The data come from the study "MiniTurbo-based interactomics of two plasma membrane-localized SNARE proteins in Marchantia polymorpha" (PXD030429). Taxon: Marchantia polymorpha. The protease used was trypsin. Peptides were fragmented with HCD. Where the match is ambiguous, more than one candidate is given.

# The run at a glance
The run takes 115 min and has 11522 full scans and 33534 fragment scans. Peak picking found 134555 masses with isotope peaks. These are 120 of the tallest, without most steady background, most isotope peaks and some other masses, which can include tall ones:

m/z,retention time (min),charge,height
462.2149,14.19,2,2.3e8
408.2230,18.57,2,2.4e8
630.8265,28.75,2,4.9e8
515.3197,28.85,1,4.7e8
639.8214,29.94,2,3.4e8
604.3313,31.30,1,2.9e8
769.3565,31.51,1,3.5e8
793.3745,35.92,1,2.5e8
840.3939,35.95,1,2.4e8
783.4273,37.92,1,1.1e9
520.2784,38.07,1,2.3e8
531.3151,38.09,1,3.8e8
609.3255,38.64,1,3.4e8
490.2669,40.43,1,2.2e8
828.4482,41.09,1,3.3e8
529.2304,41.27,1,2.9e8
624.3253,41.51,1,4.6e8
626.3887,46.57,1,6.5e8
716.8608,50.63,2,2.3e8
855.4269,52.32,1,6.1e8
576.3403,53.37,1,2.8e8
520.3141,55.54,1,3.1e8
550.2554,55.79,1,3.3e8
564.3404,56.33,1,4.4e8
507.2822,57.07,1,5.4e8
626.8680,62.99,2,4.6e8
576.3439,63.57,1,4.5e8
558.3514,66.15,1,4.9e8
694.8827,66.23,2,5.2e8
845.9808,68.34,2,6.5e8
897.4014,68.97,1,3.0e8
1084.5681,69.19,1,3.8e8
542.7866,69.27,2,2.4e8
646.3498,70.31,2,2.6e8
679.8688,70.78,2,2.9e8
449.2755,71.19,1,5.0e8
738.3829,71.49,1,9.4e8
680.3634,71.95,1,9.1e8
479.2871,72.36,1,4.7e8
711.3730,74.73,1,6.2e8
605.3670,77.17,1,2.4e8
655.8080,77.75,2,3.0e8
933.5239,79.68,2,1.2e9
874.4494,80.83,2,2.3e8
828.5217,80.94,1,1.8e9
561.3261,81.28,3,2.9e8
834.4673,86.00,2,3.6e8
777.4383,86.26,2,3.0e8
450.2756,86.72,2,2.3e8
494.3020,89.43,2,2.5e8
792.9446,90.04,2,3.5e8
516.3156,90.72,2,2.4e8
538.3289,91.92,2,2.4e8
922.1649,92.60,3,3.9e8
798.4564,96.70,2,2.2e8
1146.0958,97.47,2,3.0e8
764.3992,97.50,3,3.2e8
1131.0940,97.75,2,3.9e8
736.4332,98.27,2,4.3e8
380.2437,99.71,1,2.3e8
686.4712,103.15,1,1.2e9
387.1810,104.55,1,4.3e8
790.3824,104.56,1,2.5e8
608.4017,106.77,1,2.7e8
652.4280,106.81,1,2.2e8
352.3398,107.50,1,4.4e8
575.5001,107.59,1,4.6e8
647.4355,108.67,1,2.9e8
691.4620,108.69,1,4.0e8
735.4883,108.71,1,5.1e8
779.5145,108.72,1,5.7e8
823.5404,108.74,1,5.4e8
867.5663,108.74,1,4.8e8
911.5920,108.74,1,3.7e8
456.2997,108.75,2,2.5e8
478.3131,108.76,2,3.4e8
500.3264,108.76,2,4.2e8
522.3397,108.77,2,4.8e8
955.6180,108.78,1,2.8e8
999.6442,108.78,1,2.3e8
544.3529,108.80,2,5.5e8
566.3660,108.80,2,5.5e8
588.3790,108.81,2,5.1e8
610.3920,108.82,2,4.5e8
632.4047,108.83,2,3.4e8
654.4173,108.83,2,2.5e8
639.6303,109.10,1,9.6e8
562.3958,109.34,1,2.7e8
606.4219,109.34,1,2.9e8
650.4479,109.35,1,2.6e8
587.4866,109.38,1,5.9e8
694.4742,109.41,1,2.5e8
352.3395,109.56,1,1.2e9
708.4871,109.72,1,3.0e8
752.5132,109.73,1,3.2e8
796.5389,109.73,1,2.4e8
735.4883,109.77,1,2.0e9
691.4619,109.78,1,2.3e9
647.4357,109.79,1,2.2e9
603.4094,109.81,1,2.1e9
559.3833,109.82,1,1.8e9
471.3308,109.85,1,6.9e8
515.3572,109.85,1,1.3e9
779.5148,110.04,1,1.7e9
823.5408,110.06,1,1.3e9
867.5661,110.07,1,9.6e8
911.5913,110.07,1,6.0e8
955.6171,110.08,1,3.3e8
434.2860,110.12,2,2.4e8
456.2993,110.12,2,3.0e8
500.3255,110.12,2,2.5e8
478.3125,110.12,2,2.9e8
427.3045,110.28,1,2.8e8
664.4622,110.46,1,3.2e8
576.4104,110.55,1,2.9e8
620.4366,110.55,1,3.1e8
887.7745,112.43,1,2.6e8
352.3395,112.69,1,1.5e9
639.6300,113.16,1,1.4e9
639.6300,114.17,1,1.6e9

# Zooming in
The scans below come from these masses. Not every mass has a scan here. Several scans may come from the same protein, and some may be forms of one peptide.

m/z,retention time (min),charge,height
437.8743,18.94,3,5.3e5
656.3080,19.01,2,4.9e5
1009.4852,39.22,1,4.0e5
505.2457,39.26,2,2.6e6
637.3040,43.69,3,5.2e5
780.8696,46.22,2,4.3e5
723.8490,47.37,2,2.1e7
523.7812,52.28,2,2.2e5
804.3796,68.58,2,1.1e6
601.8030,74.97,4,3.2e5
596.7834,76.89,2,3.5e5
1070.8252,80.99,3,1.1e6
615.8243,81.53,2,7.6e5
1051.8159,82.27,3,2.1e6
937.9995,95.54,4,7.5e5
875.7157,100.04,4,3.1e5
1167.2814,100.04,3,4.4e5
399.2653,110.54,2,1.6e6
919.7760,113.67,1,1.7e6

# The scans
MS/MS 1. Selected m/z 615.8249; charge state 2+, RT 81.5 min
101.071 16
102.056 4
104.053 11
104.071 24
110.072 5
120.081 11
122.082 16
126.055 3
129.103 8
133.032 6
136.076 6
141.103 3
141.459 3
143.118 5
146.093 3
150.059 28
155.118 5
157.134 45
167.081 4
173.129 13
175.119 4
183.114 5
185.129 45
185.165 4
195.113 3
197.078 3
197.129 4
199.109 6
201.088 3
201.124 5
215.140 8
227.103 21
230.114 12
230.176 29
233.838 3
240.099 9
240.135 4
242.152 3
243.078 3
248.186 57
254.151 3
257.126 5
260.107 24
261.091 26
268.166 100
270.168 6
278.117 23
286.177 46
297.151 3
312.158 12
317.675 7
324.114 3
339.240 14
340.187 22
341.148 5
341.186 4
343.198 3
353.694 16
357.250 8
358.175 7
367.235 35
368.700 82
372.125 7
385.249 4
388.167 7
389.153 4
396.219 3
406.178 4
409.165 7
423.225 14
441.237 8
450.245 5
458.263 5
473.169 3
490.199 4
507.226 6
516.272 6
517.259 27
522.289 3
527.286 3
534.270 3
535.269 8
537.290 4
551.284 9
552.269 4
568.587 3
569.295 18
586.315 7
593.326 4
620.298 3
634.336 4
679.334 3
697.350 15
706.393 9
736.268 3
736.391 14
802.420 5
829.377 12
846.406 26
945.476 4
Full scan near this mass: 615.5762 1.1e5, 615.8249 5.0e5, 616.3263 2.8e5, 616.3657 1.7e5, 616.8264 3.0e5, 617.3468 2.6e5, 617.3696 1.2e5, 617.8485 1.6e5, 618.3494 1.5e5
Annotation: 101.071 immonium Q; 102.056 immonium E; 104.053 immonium M; 150.059 y1; 157.134 a2; 185.129 b2; 260.107 y2-H2O; 261.091 y2-NH3; 268.166 b3-H2O; 278.117 y2; 286.177 b3; 340.187 internal PEL; 343.198 internal LTQ; 357.250 a4; 358.175 internal TQQ; 367.235 b4-H2O; 385.249 b4; 388.167 y3-H2O; 389.153 y3-NH3; 406.178 y3; 441.237 internal PELT; 490.199 y4-NH3; 507.226 y4; 569.295 internal PELTQ; 593.326 b6-H2O; 697.350 internal PELTQQ; 829.377 y7-NH3; 846.406 y7; 945.476 y8
Assignment: ALTVPELTQQM
Probability correct: 99%
Close rivals: n/a

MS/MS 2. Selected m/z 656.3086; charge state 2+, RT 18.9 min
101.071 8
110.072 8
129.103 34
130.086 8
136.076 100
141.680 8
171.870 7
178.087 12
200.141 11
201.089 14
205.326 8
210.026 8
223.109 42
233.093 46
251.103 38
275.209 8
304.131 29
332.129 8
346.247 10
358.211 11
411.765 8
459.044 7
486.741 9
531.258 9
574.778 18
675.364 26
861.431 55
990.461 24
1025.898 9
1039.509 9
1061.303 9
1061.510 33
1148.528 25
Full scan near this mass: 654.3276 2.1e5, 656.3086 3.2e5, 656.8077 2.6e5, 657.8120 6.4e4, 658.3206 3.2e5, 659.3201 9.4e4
Annotation: 129.103 y1-H2O; 130.086 y1-NH3; 136.076 immonium Y; 200.141 internal AK; 201.089 internal AE; 223.109 a2; 233.093 b2-H2O; 251.103 b2; 275.209 y2; 304.131 b3-H2O; 346.247 y3; 486.741 y9-H2O++; 531.258 y10++; 574.778 y11++; 675.364 y6; 861.431 y8; 990.461 y9; 1061.510 y10; 1148.528 y11
Assignment: YSAEGEAEEAKK
Probability correct: 99%
Close rivals: n/a

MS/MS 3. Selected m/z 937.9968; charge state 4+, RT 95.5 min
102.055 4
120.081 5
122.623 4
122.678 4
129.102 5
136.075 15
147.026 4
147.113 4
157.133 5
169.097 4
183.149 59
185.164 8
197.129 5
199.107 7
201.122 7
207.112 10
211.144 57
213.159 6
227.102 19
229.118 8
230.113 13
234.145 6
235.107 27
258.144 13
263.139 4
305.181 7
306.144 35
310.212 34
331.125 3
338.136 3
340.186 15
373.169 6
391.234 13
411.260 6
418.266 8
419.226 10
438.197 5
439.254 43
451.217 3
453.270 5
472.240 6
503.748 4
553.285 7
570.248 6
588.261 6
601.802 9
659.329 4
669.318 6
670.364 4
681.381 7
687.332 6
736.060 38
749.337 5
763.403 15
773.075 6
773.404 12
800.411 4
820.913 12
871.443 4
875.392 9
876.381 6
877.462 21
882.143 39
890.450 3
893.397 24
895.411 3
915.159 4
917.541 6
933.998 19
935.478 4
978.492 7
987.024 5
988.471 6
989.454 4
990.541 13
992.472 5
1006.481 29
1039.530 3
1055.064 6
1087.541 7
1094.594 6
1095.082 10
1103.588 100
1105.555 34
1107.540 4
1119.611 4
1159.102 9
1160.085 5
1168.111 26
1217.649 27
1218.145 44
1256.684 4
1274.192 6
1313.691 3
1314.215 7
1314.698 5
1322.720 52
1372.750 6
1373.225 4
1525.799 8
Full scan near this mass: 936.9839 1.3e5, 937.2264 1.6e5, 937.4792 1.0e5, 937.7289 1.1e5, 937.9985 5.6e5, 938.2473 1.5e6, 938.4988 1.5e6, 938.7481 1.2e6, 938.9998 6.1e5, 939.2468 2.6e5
Annotation: 102.055 immonium E; 129.102 y1-H2O; 136.075 immonium Y; 147.113 y1; 183.149 internal PI-CO; 185.164 internal LV-CO; 197.129 internal VP; 199.107 internal EP-CO; 201.122 y4-NH3++; 207.112 a2; 211.144 internal PI; 213.159 internal LV; 227.102 internal EP; 229.118 internal VE; 234.145 y2; 235.107 b2; 258.144 internal SGL; 305.181 y3; 306.144 b3; 310.212 internal LVP; 331.125 internal SQD; 340.186 internal PEI; 373.169 internal DSGL; 391.234 a4; 418.266 y4; 419.226 b4; 439.254 internal PIVE; 453.270 internal PEIL; 670.364 y12++; 681.381 internal PEILLD; 736.060 y20+++; 749.337 b7; 763.403 y14++; 820.913 y15++; 875.392 b9-H2O; 876.381 b9-NH3; 877.462 y16++; 882.143 y24+++; 893.397 b9; 915.159 y25+++; 917.541 y8; 933.998 y17++; 978.492 a10; 988.471 b10-H2O; 989.454 b10-NH3; 990.541 y18++; 1006.481 b10; 1055.064 y19++; 1087.541 b11-H2O; 1094.594 y20-H2O++; 1095.082 y20-NH3++; 1103.588 y20++; 1105.555 b11; 1159.102 y21-H2O++; 1168.111 y21++; 1217.649 y22++; 1218.145 y22++ iso1; 1274.192 y23++; 1313.691 y24-H2O++; 1314.215 y24-NH3++; 1322.720 y24++; 1525.799 y14
Assignment: YAAISQDSGLVPIVEPEILLDGEHGIDRTLEIASK
Probability correct: 99%
Close rivals: n/a

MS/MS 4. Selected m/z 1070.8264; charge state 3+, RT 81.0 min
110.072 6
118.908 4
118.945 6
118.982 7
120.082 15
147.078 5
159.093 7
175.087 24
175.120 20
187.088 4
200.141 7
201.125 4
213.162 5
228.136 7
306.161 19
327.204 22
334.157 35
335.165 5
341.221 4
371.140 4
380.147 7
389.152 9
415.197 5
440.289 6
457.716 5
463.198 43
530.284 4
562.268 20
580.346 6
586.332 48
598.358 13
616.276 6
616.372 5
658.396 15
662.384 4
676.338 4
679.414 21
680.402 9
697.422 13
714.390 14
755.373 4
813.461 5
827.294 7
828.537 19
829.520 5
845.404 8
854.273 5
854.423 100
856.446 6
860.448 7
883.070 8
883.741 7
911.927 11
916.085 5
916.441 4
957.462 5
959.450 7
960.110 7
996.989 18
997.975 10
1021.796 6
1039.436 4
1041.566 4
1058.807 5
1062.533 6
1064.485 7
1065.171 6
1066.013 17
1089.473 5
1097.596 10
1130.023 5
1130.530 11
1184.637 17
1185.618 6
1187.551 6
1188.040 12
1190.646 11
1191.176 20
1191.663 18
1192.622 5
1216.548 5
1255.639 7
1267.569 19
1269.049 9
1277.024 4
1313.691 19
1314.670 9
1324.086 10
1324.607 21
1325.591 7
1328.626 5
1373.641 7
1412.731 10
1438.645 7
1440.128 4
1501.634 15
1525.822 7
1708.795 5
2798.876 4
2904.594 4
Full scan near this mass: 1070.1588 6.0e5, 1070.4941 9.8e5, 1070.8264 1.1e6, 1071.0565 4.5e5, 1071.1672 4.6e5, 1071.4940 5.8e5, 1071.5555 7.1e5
Annotation: 110.072 immonium H; 120.082 immonium F; 159.093 immonium W; 175.120 y1; 306.161 a2; 334.157 b2; 389.152 internal IC[Carbamidomethyl]D; 415.197 internal WEV; 463.198 b3; 562.268 b4; 658.396 y5; 676.338 y11++; 755.373 y13++; 845.404 y15-H2O++; 854.423 y15++; 860.448 y7; 911.927 y16++; 957.462 y8-H2O; 996.989 y18++; 1064.485 prec-NH3+++; 1130.023 y20++; 1130.530 y20++ iso1; 1187.551 y21++; 1267.569 y22++; 1373.641 y24++; 1501.634 b12
Assignment: FWEVIC[Carbamidomethyl]DEHGIDPTGTYRGDSDLQLER isolated at M+2
Probability correct: 99%
Close rivals: n/a

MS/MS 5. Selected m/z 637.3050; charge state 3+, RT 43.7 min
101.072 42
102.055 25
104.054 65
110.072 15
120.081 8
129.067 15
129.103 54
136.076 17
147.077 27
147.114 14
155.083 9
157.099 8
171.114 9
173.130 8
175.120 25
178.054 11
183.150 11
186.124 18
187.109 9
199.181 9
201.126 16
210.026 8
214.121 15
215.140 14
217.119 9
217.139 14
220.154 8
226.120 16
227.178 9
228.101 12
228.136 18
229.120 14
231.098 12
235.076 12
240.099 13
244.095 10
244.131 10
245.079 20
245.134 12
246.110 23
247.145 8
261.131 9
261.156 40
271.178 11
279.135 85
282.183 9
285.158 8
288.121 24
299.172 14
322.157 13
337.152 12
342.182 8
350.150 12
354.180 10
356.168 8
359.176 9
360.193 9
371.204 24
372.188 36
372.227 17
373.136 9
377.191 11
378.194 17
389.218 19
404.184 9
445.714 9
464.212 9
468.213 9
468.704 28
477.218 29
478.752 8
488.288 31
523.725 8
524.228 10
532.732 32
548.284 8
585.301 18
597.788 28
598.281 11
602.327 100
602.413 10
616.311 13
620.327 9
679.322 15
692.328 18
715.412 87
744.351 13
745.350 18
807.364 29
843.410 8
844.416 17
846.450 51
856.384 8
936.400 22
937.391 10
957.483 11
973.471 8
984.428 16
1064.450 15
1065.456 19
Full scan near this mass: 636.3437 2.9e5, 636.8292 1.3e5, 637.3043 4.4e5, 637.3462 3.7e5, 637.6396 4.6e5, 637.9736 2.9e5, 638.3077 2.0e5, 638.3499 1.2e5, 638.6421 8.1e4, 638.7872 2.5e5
Annotation: 101.072 immonium Q; 102.055 immonium E; 104.054 immonium M; 129.103 y1-H2O; 147.114 y1; 235.076 b2; 244.131 y2-NH3; 261.156 y2; 359.176 internal MIN; 371.204 y3-H2O; 372.188 y3-NH3; 373.136 internal DEQ; 389.218 y3; 404.184 b7++; 464.212 b4; 468.704 b8++; 488.288 y4; 523.725 b9-H2O++; 524.228 b9-NH3++; 532.732 b9++; 585.301 y5-NH3; 602.327 y5; 692.328 b6; 715.412 y6; 807.364 b7; 846.450 y7; 936.400 b8; 957.483 y8-NH3; 1064.450 b9; 1065.456 b9 iso1
Assignment: M[Oxidation]STKEVDEQMINVQNK
Probability correct: 65%
Close rivals: M[Oxidation]STKEVDEQMLNVQNK 35%
These differ only by I and L, which have the same mass.

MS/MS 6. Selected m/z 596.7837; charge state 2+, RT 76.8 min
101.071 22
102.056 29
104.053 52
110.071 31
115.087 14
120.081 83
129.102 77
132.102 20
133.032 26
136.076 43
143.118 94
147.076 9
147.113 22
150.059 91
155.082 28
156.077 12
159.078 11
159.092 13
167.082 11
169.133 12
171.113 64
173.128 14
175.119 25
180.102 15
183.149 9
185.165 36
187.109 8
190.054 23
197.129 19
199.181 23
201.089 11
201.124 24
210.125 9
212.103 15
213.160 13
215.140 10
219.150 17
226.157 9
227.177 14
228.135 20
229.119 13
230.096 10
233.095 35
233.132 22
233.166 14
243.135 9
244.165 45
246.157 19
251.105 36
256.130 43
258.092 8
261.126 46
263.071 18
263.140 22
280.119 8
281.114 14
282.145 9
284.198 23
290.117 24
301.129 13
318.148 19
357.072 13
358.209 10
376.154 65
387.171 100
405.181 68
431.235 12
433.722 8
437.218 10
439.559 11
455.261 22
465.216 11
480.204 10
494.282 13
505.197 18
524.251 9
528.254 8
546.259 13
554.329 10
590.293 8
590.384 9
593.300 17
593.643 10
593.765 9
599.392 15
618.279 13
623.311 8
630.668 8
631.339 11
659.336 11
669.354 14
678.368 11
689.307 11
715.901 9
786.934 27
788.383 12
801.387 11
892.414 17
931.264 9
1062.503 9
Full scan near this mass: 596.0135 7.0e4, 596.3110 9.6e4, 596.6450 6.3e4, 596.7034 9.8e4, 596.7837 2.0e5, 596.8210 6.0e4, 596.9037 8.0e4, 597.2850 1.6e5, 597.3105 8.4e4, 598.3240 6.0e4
Annotation: 102.056 immonium E; 104.053 immonium M; 143.118 a2; 150.059 y1; 171.113 b2; 233.095 y2-H2O; 251.105 y2; 256.130 internal PGT; 284.198 b3; 290.117 y3-H2O; 376.154 internal LM[Oxidation]D; 387.171 y4-H2O; 405.181 y4; 431.235 b4; 505.197 internal M[Oxidation]DLE; 528.254 b5-H2O; 546.259 b5; 659.336 b6; 788.383 b7
Assignment: AVLM[Oxidation]DLEPGTM
Probability correct: 99%
Close rivals: n/a

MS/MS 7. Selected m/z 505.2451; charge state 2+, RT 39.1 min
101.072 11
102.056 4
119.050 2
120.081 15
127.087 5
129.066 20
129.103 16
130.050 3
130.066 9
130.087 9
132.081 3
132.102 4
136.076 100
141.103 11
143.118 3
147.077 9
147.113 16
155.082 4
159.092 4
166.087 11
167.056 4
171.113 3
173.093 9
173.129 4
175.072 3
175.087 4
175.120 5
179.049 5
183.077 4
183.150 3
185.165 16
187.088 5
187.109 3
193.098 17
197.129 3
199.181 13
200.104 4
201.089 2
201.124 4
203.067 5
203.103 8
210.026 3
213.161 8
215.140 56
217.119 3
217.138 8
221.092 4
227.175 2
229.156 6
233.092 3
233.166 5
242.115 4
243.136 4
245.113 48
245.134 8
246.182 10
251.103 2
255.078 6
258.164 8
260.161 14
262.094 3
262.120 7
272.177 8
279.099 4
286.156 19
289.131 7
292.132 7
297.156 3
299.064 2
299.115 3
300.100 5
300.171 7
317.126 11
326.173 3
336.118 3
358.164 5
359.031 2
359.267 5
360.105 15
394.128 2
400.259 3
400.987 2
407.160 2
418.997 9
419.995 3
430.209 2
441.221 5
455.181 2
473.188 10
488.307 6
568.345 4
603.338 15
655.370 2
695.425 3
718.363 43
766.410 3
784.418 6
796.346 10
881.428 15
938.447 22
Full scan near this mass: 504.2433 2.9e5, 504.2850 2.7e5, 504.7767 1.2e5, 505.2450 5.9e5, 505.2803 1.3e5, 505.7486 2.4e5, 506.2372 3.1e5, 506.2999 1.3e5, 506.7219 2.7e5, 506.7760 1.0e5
Annotation: 101.072 a2; 102.056 immonium E; 129.066 b2; 129.103 y1-H2O; 130.087 y1-NH3; 136.076 immonium Y; 147.113 y1; 229.156 y2-NH3; 246.182 y2; 292.132 b3; 336.118 internal GYD; 358.164 internal DEL; 359.267 y3; 360.105 internal DDE; 394.128 internal YDD; 407.160 b4; 441.221 y7++; 473.188 internal DDEL; 488.307 y4; 603.338 y5; 718.363 y6; 881.428 y7; 938.447 y8
Assignment: AGYDDELVK
Probability correct: 99%
Close rivals: n/a

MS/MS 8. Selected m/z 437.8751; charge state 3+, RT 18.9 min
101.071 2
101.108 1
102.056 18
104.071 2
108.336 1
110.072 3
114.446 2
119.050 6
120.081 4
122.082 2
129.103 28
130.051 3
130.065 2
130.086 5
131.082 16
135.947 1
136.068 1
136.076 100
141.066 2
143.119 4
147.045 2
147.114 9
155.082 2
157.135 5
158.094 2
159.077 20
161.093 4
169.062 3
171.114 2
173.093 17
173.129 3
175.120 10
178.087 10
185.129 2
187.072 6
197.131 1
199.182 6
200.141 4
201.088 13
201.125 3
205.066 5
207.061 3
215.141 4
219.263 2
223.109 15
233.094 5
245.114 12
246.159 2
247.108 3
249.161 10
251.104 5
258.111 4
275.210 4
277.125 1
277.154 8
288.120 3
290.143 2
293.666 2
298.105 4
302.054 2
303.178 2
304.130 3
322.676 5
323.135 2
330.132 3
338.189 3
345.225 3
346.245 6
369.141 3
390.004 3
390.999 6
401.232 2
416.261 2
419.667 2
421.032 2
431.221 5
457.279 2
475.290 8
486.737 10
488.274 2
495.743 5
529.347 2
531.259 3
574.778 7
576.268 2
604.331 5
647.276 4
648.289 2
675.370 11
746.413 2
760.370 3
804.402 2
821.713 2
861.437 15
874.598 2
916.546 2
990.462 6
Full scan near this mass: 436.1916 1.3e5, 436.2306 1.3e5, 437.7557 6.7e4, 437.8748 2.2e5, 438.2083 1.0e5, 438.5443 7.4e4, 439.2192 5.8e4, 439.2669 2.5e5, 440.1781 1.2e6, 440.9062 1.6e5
The same neutral mass as scan 2, at another charge and at about the same time. Recurring here: that scan's b2, y2, y3, y6, y8, y10++ and y11++.
Annotation: 101.108 immonium K; 102.056 immonium E; 129.103 y1-H2O; 130.086 y1-NH3; 131.082 internal SA-CO; 136.076 immonium Y; 141.066 internal SA-H2O; 147.114 y1; 159.077 internal SA; 169.062 internal EG-H2O; 173.093 internal AE-CO; 187.072 internal EG; 200.141 internal AK; 201.088 internal AE; 223.109 a2; 233.094 b2-H2O; 251.104 b2; 258.111 internal AEG; 275.210 y2; 288.120 internal SAE; 293.666 y5-H2O++; 304.130 b3-H2O; 330.132 internal EAE; 338.189 y6++; 346.245 y3; 431.221 y8++; 457.279 y4-H2O; 475.290 y4; 486.737 y9-H2O++; 495.743 y9++; 531.259 y10++; 574.778 y11++; 604.331 y5; 675.370 y6; 861.437 y8
Assignment: YSAEGEAEEAKK
Probability correct: 99%
Close rivals: n/a

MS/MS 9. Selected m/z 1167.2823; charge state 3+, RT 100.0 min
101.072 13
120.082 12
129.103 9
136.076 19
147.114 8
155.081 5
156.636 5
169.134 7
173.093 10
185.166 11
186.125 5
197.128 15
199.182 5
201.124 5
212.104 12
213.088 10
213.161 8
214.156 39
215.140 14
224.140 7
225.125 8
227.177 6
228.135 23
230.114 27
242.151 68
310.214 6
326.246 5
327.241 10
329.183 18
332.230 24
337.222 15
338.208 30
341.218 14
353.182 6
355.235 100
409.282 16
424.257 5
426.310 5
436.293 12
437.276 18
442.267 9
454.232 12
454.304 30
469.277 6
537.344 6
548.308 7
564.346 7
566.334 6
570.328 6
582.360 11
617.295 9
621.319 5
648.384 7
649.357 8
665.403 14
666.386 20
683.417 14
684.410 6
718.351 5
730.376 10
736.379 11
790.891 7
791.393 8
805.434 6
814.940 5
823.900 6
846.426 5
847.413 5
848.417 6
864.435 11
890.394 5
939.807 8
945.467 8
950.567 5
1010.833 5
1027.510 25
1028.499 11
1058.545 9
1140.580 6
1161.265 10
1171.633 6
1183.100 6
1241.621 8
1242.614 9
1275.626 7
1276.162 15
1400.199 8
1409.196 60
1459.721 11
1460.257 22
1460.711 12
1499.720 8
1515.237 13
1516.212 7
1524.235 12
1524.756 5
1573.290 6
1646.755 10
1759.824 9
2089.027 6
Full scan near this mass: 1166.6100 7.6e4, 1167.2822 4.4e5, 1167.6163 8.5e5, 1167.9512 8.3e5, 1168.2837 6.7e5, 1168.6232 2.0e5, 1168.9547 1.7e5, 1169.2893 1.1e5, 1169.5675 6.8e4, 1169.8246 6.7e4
Annotation: 101.072 a1; 120.082 immonium F; 129.103 y1-H2O; 136.076 immonium Y; 147.114 y1; 155.081 internal PG; 185.166 internal LV-CO; 186.125 internal GK; 197.128 internal TL-H2O; 199.182 internal LL-CO; 201.124 internal IS; 212.104 internal QT-H2O; 213.161 internal LV; 214.156 a2; 215.140 internal TL; 224.140 b2-H2O; 225.125 b2-NH3; 227.177 internal LL; 228.135 internal VQ; 230.114 internal QT; 242.151 b2; 326.246 internal LLV; 327.241 a3; 329.183 internal VQT; 332.230 y3; 337.222 b3-H2O; 338.208 b3-NH3; 341.218 internal LVQ; 355.235 b3; 426.310 a4; 436.293 b4-H2O; 437.276 b4-NH3; 442.267 internal LVQT; 454.232 internal PGLGE; 454.304 b4; 548.308 y5; 564.346 b5-H2O; 582.360 b5; 617.295 internal PGLGEY; 621.319 y11++; 649.357 y6; 665.403 b6-H2O; 666.386 b6-NH3; 683.417 b6; 736.379 y7; 823.900 y14++; 846.426 y8-H2O; 847.413 y8-NH3; 864.435 y8; 950.567 b9; 1027.510 y9; 1140.580 y10; 1161.265 prec-H2O+++; 1241.621 y11; 1242.614 y11 iso1; 1275.626 y23++; 1400.199 y26-H2O++; 1409.196 y26++; 1459.721 y27++; 1499.720 y13; 1515.237 y28-NH3++; 1573.290 y29++
Assignment: QLLVQTPGLGEYISGAILFEETLYQSTTDGKK
Probability correct: 99%
Close rivals: n/a

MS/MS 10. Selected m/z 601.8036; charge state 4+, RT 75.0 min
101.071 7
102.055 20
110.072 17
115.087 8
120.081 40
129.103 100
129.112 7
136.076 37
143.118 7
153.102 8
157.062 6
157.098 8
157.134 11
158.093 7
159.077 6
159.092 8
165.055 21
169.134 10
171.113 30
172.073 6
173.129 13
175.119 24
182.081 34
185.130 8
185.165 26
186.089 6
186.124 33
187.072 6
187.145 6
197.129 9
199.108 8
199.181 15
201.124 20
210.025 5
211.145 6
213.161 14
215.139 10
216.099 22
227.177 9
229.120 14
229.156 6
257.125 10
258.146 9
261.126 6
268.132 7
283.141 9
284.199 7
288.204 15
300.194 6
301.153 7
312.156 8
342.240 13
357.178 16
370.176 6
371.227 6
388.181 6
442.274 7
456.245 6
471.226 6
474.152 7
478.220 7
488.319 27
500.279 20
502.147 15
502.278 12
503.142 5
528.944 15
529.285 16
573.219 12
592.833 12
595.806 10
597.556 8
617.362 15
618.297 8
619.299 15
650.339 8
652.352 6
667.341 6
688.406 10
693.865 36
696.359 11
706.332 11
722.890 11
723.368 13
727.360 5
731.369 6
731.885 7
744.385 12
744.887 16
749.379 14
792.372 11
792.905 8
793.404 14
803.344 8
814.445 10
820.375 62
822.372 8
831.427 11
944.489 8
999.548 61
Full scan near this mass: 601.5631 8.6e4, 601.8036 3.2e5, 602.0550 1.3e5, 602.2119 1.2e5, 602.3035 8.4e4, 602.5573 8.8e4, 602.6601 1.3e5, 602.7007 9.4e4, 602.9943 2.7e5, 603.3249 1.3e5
Annotation: 102.055 immonium E; 120.081 immonium F; 129.112 immonium R; 158.093 y1-NH3; 159.092 immonium W; 175.119 y1; 288.204 y2; 301.153 b4-H2O++; 312.156 internal PVD; 388.181 internal SDGK; 488.319 y4; 500.279 y9++; 528.944 y15+++; 592.833 y11++; 597.556 prec-NH3++++; 617.362 y5; 619.299 b4; 650.339 y12++; 688.406 y6; 693.865 y13++; 706.332 b5; 744.385 y14++; 744.887 y14++ iso1; 792.372 b14-H2O++; 792.905 y15++; 793.404 y15++ iso1; 803.344 b6-NH3; 820.375 b6; 999.548 y9
Assignment: WRFESNPTSDGKPVDAESLLR
Probability correct: 99%
Close rivals: n/a

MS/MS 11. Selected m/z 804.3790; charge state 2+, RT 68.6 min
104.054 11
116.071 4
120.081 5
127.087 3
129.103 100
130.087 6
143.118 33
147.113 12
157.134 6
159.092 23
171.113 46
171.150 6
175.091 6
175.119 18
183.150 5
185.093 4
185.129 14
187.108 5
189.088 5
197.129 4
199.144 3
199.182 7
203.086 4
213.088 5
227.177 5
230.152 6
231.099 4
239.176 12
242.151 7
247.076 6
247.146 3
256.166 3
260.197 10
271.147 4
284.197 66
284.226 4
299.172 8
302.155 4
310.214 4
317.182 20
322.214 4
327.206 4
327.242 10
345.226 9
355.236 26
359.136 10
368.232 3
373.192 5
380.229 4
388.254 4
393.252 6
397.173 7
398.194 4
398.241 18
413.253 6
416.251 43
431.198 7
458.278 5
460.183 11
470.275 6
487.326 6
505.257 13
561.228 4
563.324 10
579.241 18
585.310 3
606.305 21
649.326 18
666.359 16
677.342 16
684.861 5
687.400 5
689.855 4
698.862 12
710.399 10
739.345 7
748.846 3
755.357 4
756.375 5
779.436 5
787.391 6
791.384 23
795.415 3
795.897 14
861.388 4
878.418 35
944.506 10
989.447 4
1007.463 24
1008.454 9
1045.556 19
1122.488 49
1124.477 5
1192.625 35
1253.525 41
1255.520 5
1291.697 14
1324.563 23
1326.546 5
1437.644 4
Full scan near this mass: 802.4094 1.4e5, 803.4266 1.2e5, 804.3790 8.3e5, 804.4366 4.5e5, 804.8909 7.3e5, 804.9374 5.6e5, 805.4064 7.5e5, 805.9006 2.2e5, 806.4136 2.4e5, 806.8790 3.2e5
Annotation: 104.054 immonium M; 143.118 a2; 171.113 b2; 175.119 y1; 284.197 b3; 327.242 a4; 345.226 y3; 355.236 b4; 431.198 y8-NH3++; 505.257 y4; 606.305 y5; 677.342 y6; 791.384 y7; 861.388 y8-NH3; 878.418 y8; 989.447 y9-H2O; 1007.463 y9; 1122.488 y10; 1253.525 y11; 1324.563 y12; 1437.644 y13
Assignment: GILAMDESNATC[Carbamidomethyl]GLR
Probability correct: 99%
Close rivals: n/a
Likely interfering peptide: STKVFTEQAENLLK, 2+, precursor 804.44. Ions: 147.113 y1; 189.088 b2; 260.197 y2; 317.182 b3; 416.251 b4; 487.326 y4; 563.324 b5; 944.506 y8; 1045.556 y9; 1192.625 y10; 1291.697 y11

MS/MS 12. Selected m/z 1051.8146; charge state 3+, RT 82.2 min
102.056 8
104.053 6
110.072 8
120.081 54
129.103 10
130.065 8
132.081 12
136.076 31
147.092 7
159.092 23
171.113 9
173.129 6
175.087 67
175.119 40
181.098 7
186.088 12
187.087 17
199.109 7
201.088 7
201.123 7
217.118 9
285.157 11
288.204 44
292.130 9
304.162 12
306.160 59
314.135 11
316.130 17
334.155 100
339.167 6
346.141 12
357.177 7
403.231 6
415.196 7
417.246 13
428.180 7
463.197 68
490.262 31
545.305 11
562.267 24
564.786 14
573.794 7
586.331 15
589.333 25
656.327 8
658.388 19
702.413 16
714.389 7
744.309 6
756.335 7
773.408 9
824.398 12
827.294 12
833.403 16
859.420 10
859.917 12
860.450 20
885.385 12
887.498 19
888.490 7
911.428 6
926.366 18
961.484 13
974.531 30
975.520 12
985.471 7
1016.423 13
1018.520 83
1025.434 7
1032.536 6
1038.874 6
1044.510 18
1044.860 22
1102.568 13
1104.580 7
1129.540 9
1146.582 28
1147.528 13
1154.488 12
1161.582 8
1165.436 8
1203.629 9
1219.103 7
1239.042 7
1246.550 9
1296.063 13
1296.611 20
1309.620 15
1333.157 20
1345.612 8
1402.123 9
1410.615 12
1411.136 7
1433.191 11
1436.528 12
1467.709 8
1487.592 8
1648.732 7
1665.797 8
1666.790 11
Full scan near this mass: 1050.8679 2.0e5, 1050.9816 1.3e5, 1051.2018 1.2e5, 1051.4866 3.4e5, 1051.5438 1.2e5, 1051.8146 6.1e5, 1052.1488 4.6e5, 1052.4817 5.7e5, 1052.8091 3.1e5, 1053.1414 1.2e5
Annotation: 102.056 immonium E; 110.072 immonium H; 120.081 immonium F; 136.076 immonium Y; 159.092 immonium W; 171.113 internal GI; 175.119 y1; 181.098 internal PT-H2O; 186.088 internal QG; 199.109 internal PT; 292.130 internal YQ; 304.162 y2; 306.160 a2; 314.135 internal DPT; 316.130 internal WE; 334.155 b2; 357.177 internal DLQ; 415.196 internal WEV; 417.246 y3; 463.197 b3; 545.305 y4; 562.267 b4; 564.786 y10-H2O++; 573.794 y10++; 658.388 y5; 744.309 b12++; 773.408 y6; 824.398 y15-H2O++; 833.403 y15++; 860.450 y7; 961.484 y8; 1018.520 y9; 1044.510 y19++; 1129.540 y10-NH3; 1146.582 y10; 1239.042 b22-H2O++; 1246.550 y22++; 1296.063 y23++; 1309.620 y11; 1345.612 y24++; 1467.709 y13; 1665.797 y15; 1666.790 y15 iso1
Assignment: FWEVVC[Carbamidomethyl]DEHGIDPTGTYQGTSDLQLER isolated at M+1
Probability correct: 99%
Close rivals: n/a

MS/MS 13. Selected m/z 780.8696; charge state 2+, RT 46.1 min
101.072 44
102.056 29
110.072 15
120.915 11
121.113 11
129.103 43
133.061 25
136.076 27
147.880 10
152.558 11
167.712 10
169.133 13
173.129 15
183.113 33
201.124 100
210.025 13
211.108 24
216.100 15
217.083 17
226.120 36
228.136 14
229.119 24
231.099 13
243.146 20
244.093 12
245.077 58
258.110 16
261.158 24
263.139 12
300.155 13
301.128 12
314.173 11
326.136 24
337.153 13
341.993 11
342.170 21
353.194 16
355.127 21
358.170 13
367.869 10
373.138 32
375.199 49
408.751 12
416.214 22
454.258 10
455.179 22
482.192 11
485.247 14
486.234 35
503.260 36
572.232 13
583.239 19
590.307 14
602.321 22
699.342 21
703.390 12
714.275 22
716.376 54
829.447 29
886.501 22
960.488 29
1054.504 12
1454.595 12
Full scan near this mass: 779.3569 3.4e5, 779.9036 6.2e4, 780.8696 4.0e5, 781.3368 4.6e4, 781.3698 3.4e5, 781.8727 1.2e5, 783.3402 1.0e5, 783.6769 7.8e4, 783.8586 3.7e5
Annotation: 101.072 immonium Q; 102.056 a1; 133.061 y1; 201.124 a2; 211.108 b2-H2O; 217.083 internal DE-CO; 228.136 internal IN; 229.119 b2; 243.146 y2-H2O; 245.077 internal DE; 258.110 internal EQ; 261.158 y2; 326.136 b3-H2O; 355.127 internal DEQ-H2O; 358.170 y3-NH3; 373.138 internal DEQ; 375.199 y3; 455.179 b4-H2O; 485.247 y4-H2O; 486.234 y4-NH3; 503.260 y4; 583.239 b5-H2O; 602.321 y5; 699.342 y6-NH3; 714.275 b6-H2O; 716.376 y6; 829.447 y7; 960.488 y8
Assignment: EVDEQMINVQNKN
Probability correct: 50%
Close rivals: EVDEQMLNVQNKN 50%
These differ only by I and L, which have the same mass.

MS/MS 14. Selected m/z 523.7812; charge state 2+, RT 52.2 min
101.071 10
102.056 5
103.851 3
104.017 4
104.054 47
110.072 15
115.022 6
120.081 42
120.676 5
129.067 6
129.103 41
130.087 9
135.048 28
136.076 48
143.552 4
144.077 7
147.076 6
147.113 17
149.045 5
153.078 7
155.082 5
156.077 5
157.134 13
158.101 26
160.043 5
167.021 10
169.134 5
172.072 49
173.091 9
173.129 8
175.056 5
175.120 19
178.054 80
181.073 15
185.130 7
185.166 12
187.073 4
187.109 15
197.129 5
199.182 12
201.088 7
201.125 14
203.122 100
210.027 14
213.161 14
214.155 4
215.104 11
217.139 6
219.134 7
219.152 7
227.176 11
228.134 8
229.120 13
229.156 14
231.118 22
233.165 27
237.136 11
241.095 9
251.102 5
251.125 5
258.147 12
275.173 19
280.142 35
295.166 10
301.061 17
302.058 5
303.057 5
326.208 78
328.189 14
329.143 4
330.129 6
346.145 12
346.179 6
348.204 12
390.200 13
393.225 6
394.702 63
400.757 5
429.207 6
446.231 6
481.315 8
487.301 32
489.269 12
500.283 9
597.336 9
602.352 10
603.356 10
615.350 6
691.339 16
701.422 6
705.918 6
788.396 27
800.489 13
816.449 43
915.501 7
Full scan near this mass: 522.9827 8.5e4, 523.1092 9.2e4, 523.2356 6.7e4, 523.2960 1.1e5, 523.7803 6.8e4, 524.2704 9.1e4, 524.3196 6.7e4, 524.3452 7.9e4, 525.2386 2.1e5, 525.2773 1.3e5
Annotation: 101.071 immonium Q; 104.054 immonium M; 129.103 y1-H2O; 130.087 y1-NH3; 147.113 y1; 203.122 a2; 231.118 b2; 258.147 y2-NH3; 275.173 y2; 328.189 internal DVL; 346.145 b3; 390.200 y3; 489.269 y4; 602.352 y5; 701.422 y6; 816.449 y7
Assignment: MVDVLVDQK
Probability correct: 99%
Close rivals: n/a

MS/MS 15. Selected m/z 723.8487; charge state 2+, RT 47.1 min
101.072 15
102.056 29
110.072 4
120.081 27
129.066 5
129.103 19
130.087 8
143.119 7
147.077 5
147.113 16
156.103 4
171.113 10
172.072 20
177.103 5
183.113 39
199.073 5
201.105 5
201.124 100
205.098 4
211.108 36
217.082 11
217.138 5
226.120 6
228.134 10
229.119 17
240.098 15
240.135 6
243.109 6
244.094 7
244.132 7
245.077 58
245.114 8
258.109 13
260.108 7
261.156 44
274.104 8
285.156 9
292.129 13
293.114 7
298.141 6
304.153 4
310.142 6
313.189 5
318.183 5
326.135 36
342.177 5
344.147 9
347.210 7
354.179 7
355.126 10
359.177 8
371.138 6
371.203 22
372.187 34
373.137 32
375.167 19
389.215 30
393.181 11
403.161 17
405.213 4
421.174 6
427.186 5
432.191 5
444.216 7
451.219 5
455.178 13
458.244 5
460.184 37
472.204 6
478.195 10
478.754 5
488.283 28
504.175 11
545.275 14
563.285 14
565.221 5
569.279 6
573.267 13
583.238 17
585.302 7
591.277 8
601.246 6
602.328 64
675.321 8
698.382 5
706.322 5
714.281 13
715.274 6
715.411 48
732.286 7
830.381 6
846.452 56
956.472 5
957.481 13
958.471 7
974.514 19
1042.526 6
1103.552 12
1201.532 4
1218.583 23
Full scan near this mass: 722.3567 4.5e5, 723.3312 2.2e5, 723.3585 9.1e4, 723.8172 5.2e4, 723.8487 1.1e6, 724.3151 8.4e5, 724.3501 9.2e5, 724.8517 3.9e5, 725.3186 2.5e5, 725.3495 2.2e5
Annotation: 101.072 immonium Q; 102.056 a1; 129.103 y1-H2O; 130.087 y1-NH3; 147.113 y1; 201.124 a2; 211.108 b2-H2O; 217.082 internal DE-CO; 228.134 internal IN; 229.119 b2; 240.098 internal EQ-H2O; 243.109 internal QN; 244.132 y2-NH3; 245.077 internal DE; 258.109 internal EQ; 260.108 internal QM; 261.156 y2; 326.135 b3-H2O; 342.177 internal NVQ; 344.147 b3; 355.126 internal DEQ-H2O; 359.177 internal MIN; 371.203 y3-H2O; 372.187 y3-NH3; 373.137 internal DEQ; 389.215 y3; 455.178 b4-H2O; 458.244 internal MINV; 472.204 internal VDEQ; 488.283 y4; 504.175 internal DEQM; 583.238 b5-H2O; 585.302 y5-NH3; 601.246 b5; 602.328 y5; 698.382 y6-NH3; 714.281 b6-H2O; 715.411 y6; 732.286 b6; 846.452 y7; 957.481 y8-NH3; 974.514 y8; 1103.552 y9; 1218.583 y10
Assignment: EVDEQMINVQNK
Probability correct: 65%
Close rivals: EVDEQMLNVQNK 35%
These differ only by I and L, which have the same mass.

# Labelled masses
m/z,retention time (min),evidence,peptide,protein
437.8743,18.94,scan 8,YSAEGEAEEAKK,Fructose-bisphosphate aldolase (A0A176W271)
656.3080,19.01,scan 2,YSAEGEAEEAKK,Fructose-bisphosphate aldolase (A0A176W271)
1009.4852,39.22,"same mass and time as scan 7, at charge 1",AGYDDELVK,Fructose-bisphosphate aldolase (A0A176W271)
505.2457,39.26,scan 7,AGYDDELVK,Fructose-bisphosphate aldolase (A0A176W271)
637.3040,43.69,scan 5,M[Oxidation]STKEVDEQMINVQNK (I or L uncertain),Tubulin beta chain (A0A176W0X4)
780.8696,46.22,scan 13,EVDEQMINVQNKN (I or L uncertain),Tubulin beta chain (A0A176W0X4)
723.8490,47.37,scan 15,EVDEQMINVQNK (I or L uncertain),Tubulin beta chain (A0A176W0X4)
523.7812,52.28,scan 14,MVDVLVDQK,Fructose-bisphosphate aldolase (A0A176W271)
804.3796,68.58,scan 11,GILAMDESNATC[Carbamidomethyl]GLR,Fructose-bisphosphate aldolase (A0A176W271)
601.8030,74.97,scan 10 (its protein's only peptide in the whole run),WRFESNPTSDGKPVDAESLLR,Fe2OG dioxygenase domain-containing protein (A0A176VMT6) (rests on one peptide)
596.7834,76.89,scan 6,AVLM[Oxidation]DLEPGTM,Tubulin beta chain (A0A176W0X4)
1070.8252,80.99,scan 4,FWEVIC[Carbamidomethyl]DEHGIDPTGTYRGDSDLQLER isolated at M+2,Tubulin beta chain (A0A176W0X4)
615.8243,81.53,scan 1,ALTVPELTQQM,Tubulin beta chain (A0A176W0X4)
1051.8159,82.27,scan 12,FWEVVC[Carbamidomethyl]DEHGIDPTGTYQGTSDLQLER isolated at M+1,a variant or close relative of Tubulin beta chain (A0A176W0X4)
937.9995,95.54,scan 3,YAAISQDSGLVPIVEPEILLDGEHGIDRTLEIASK,Fructose-bisphosphate aldolase (A0A176W271)
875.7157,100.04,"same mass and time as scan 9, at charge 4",QLLVQTPGLGEYISGAILFEETLYQSTTDGKK,Fructose-bisphosphate aldolase (A0A176W271)
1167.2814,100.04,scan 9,QLLVQTPGLGEYISGAILFEETLYQSTTDGKK,Fructose-bisphosphate aldolase (A0A176W271)
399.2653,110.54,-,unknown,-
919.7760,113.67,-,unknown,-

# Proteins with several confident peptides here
- Scans 1, 4, 5, 6, 12, 13 and 15: 7 peptides of Tubulin beta chain (AXG93_4022s1140, A0A176W0X4) or of its close relatives.
- Scans 2, 3, 7, 8, 9, 11 and 14: 6 peptides of Fructose-bisphosphate aldolase (AXG93_4542s1060, A0A176W271). These scans cover residues 49-57, 68-82, 100-140, 211-245 and 378-389 of its 398 residues.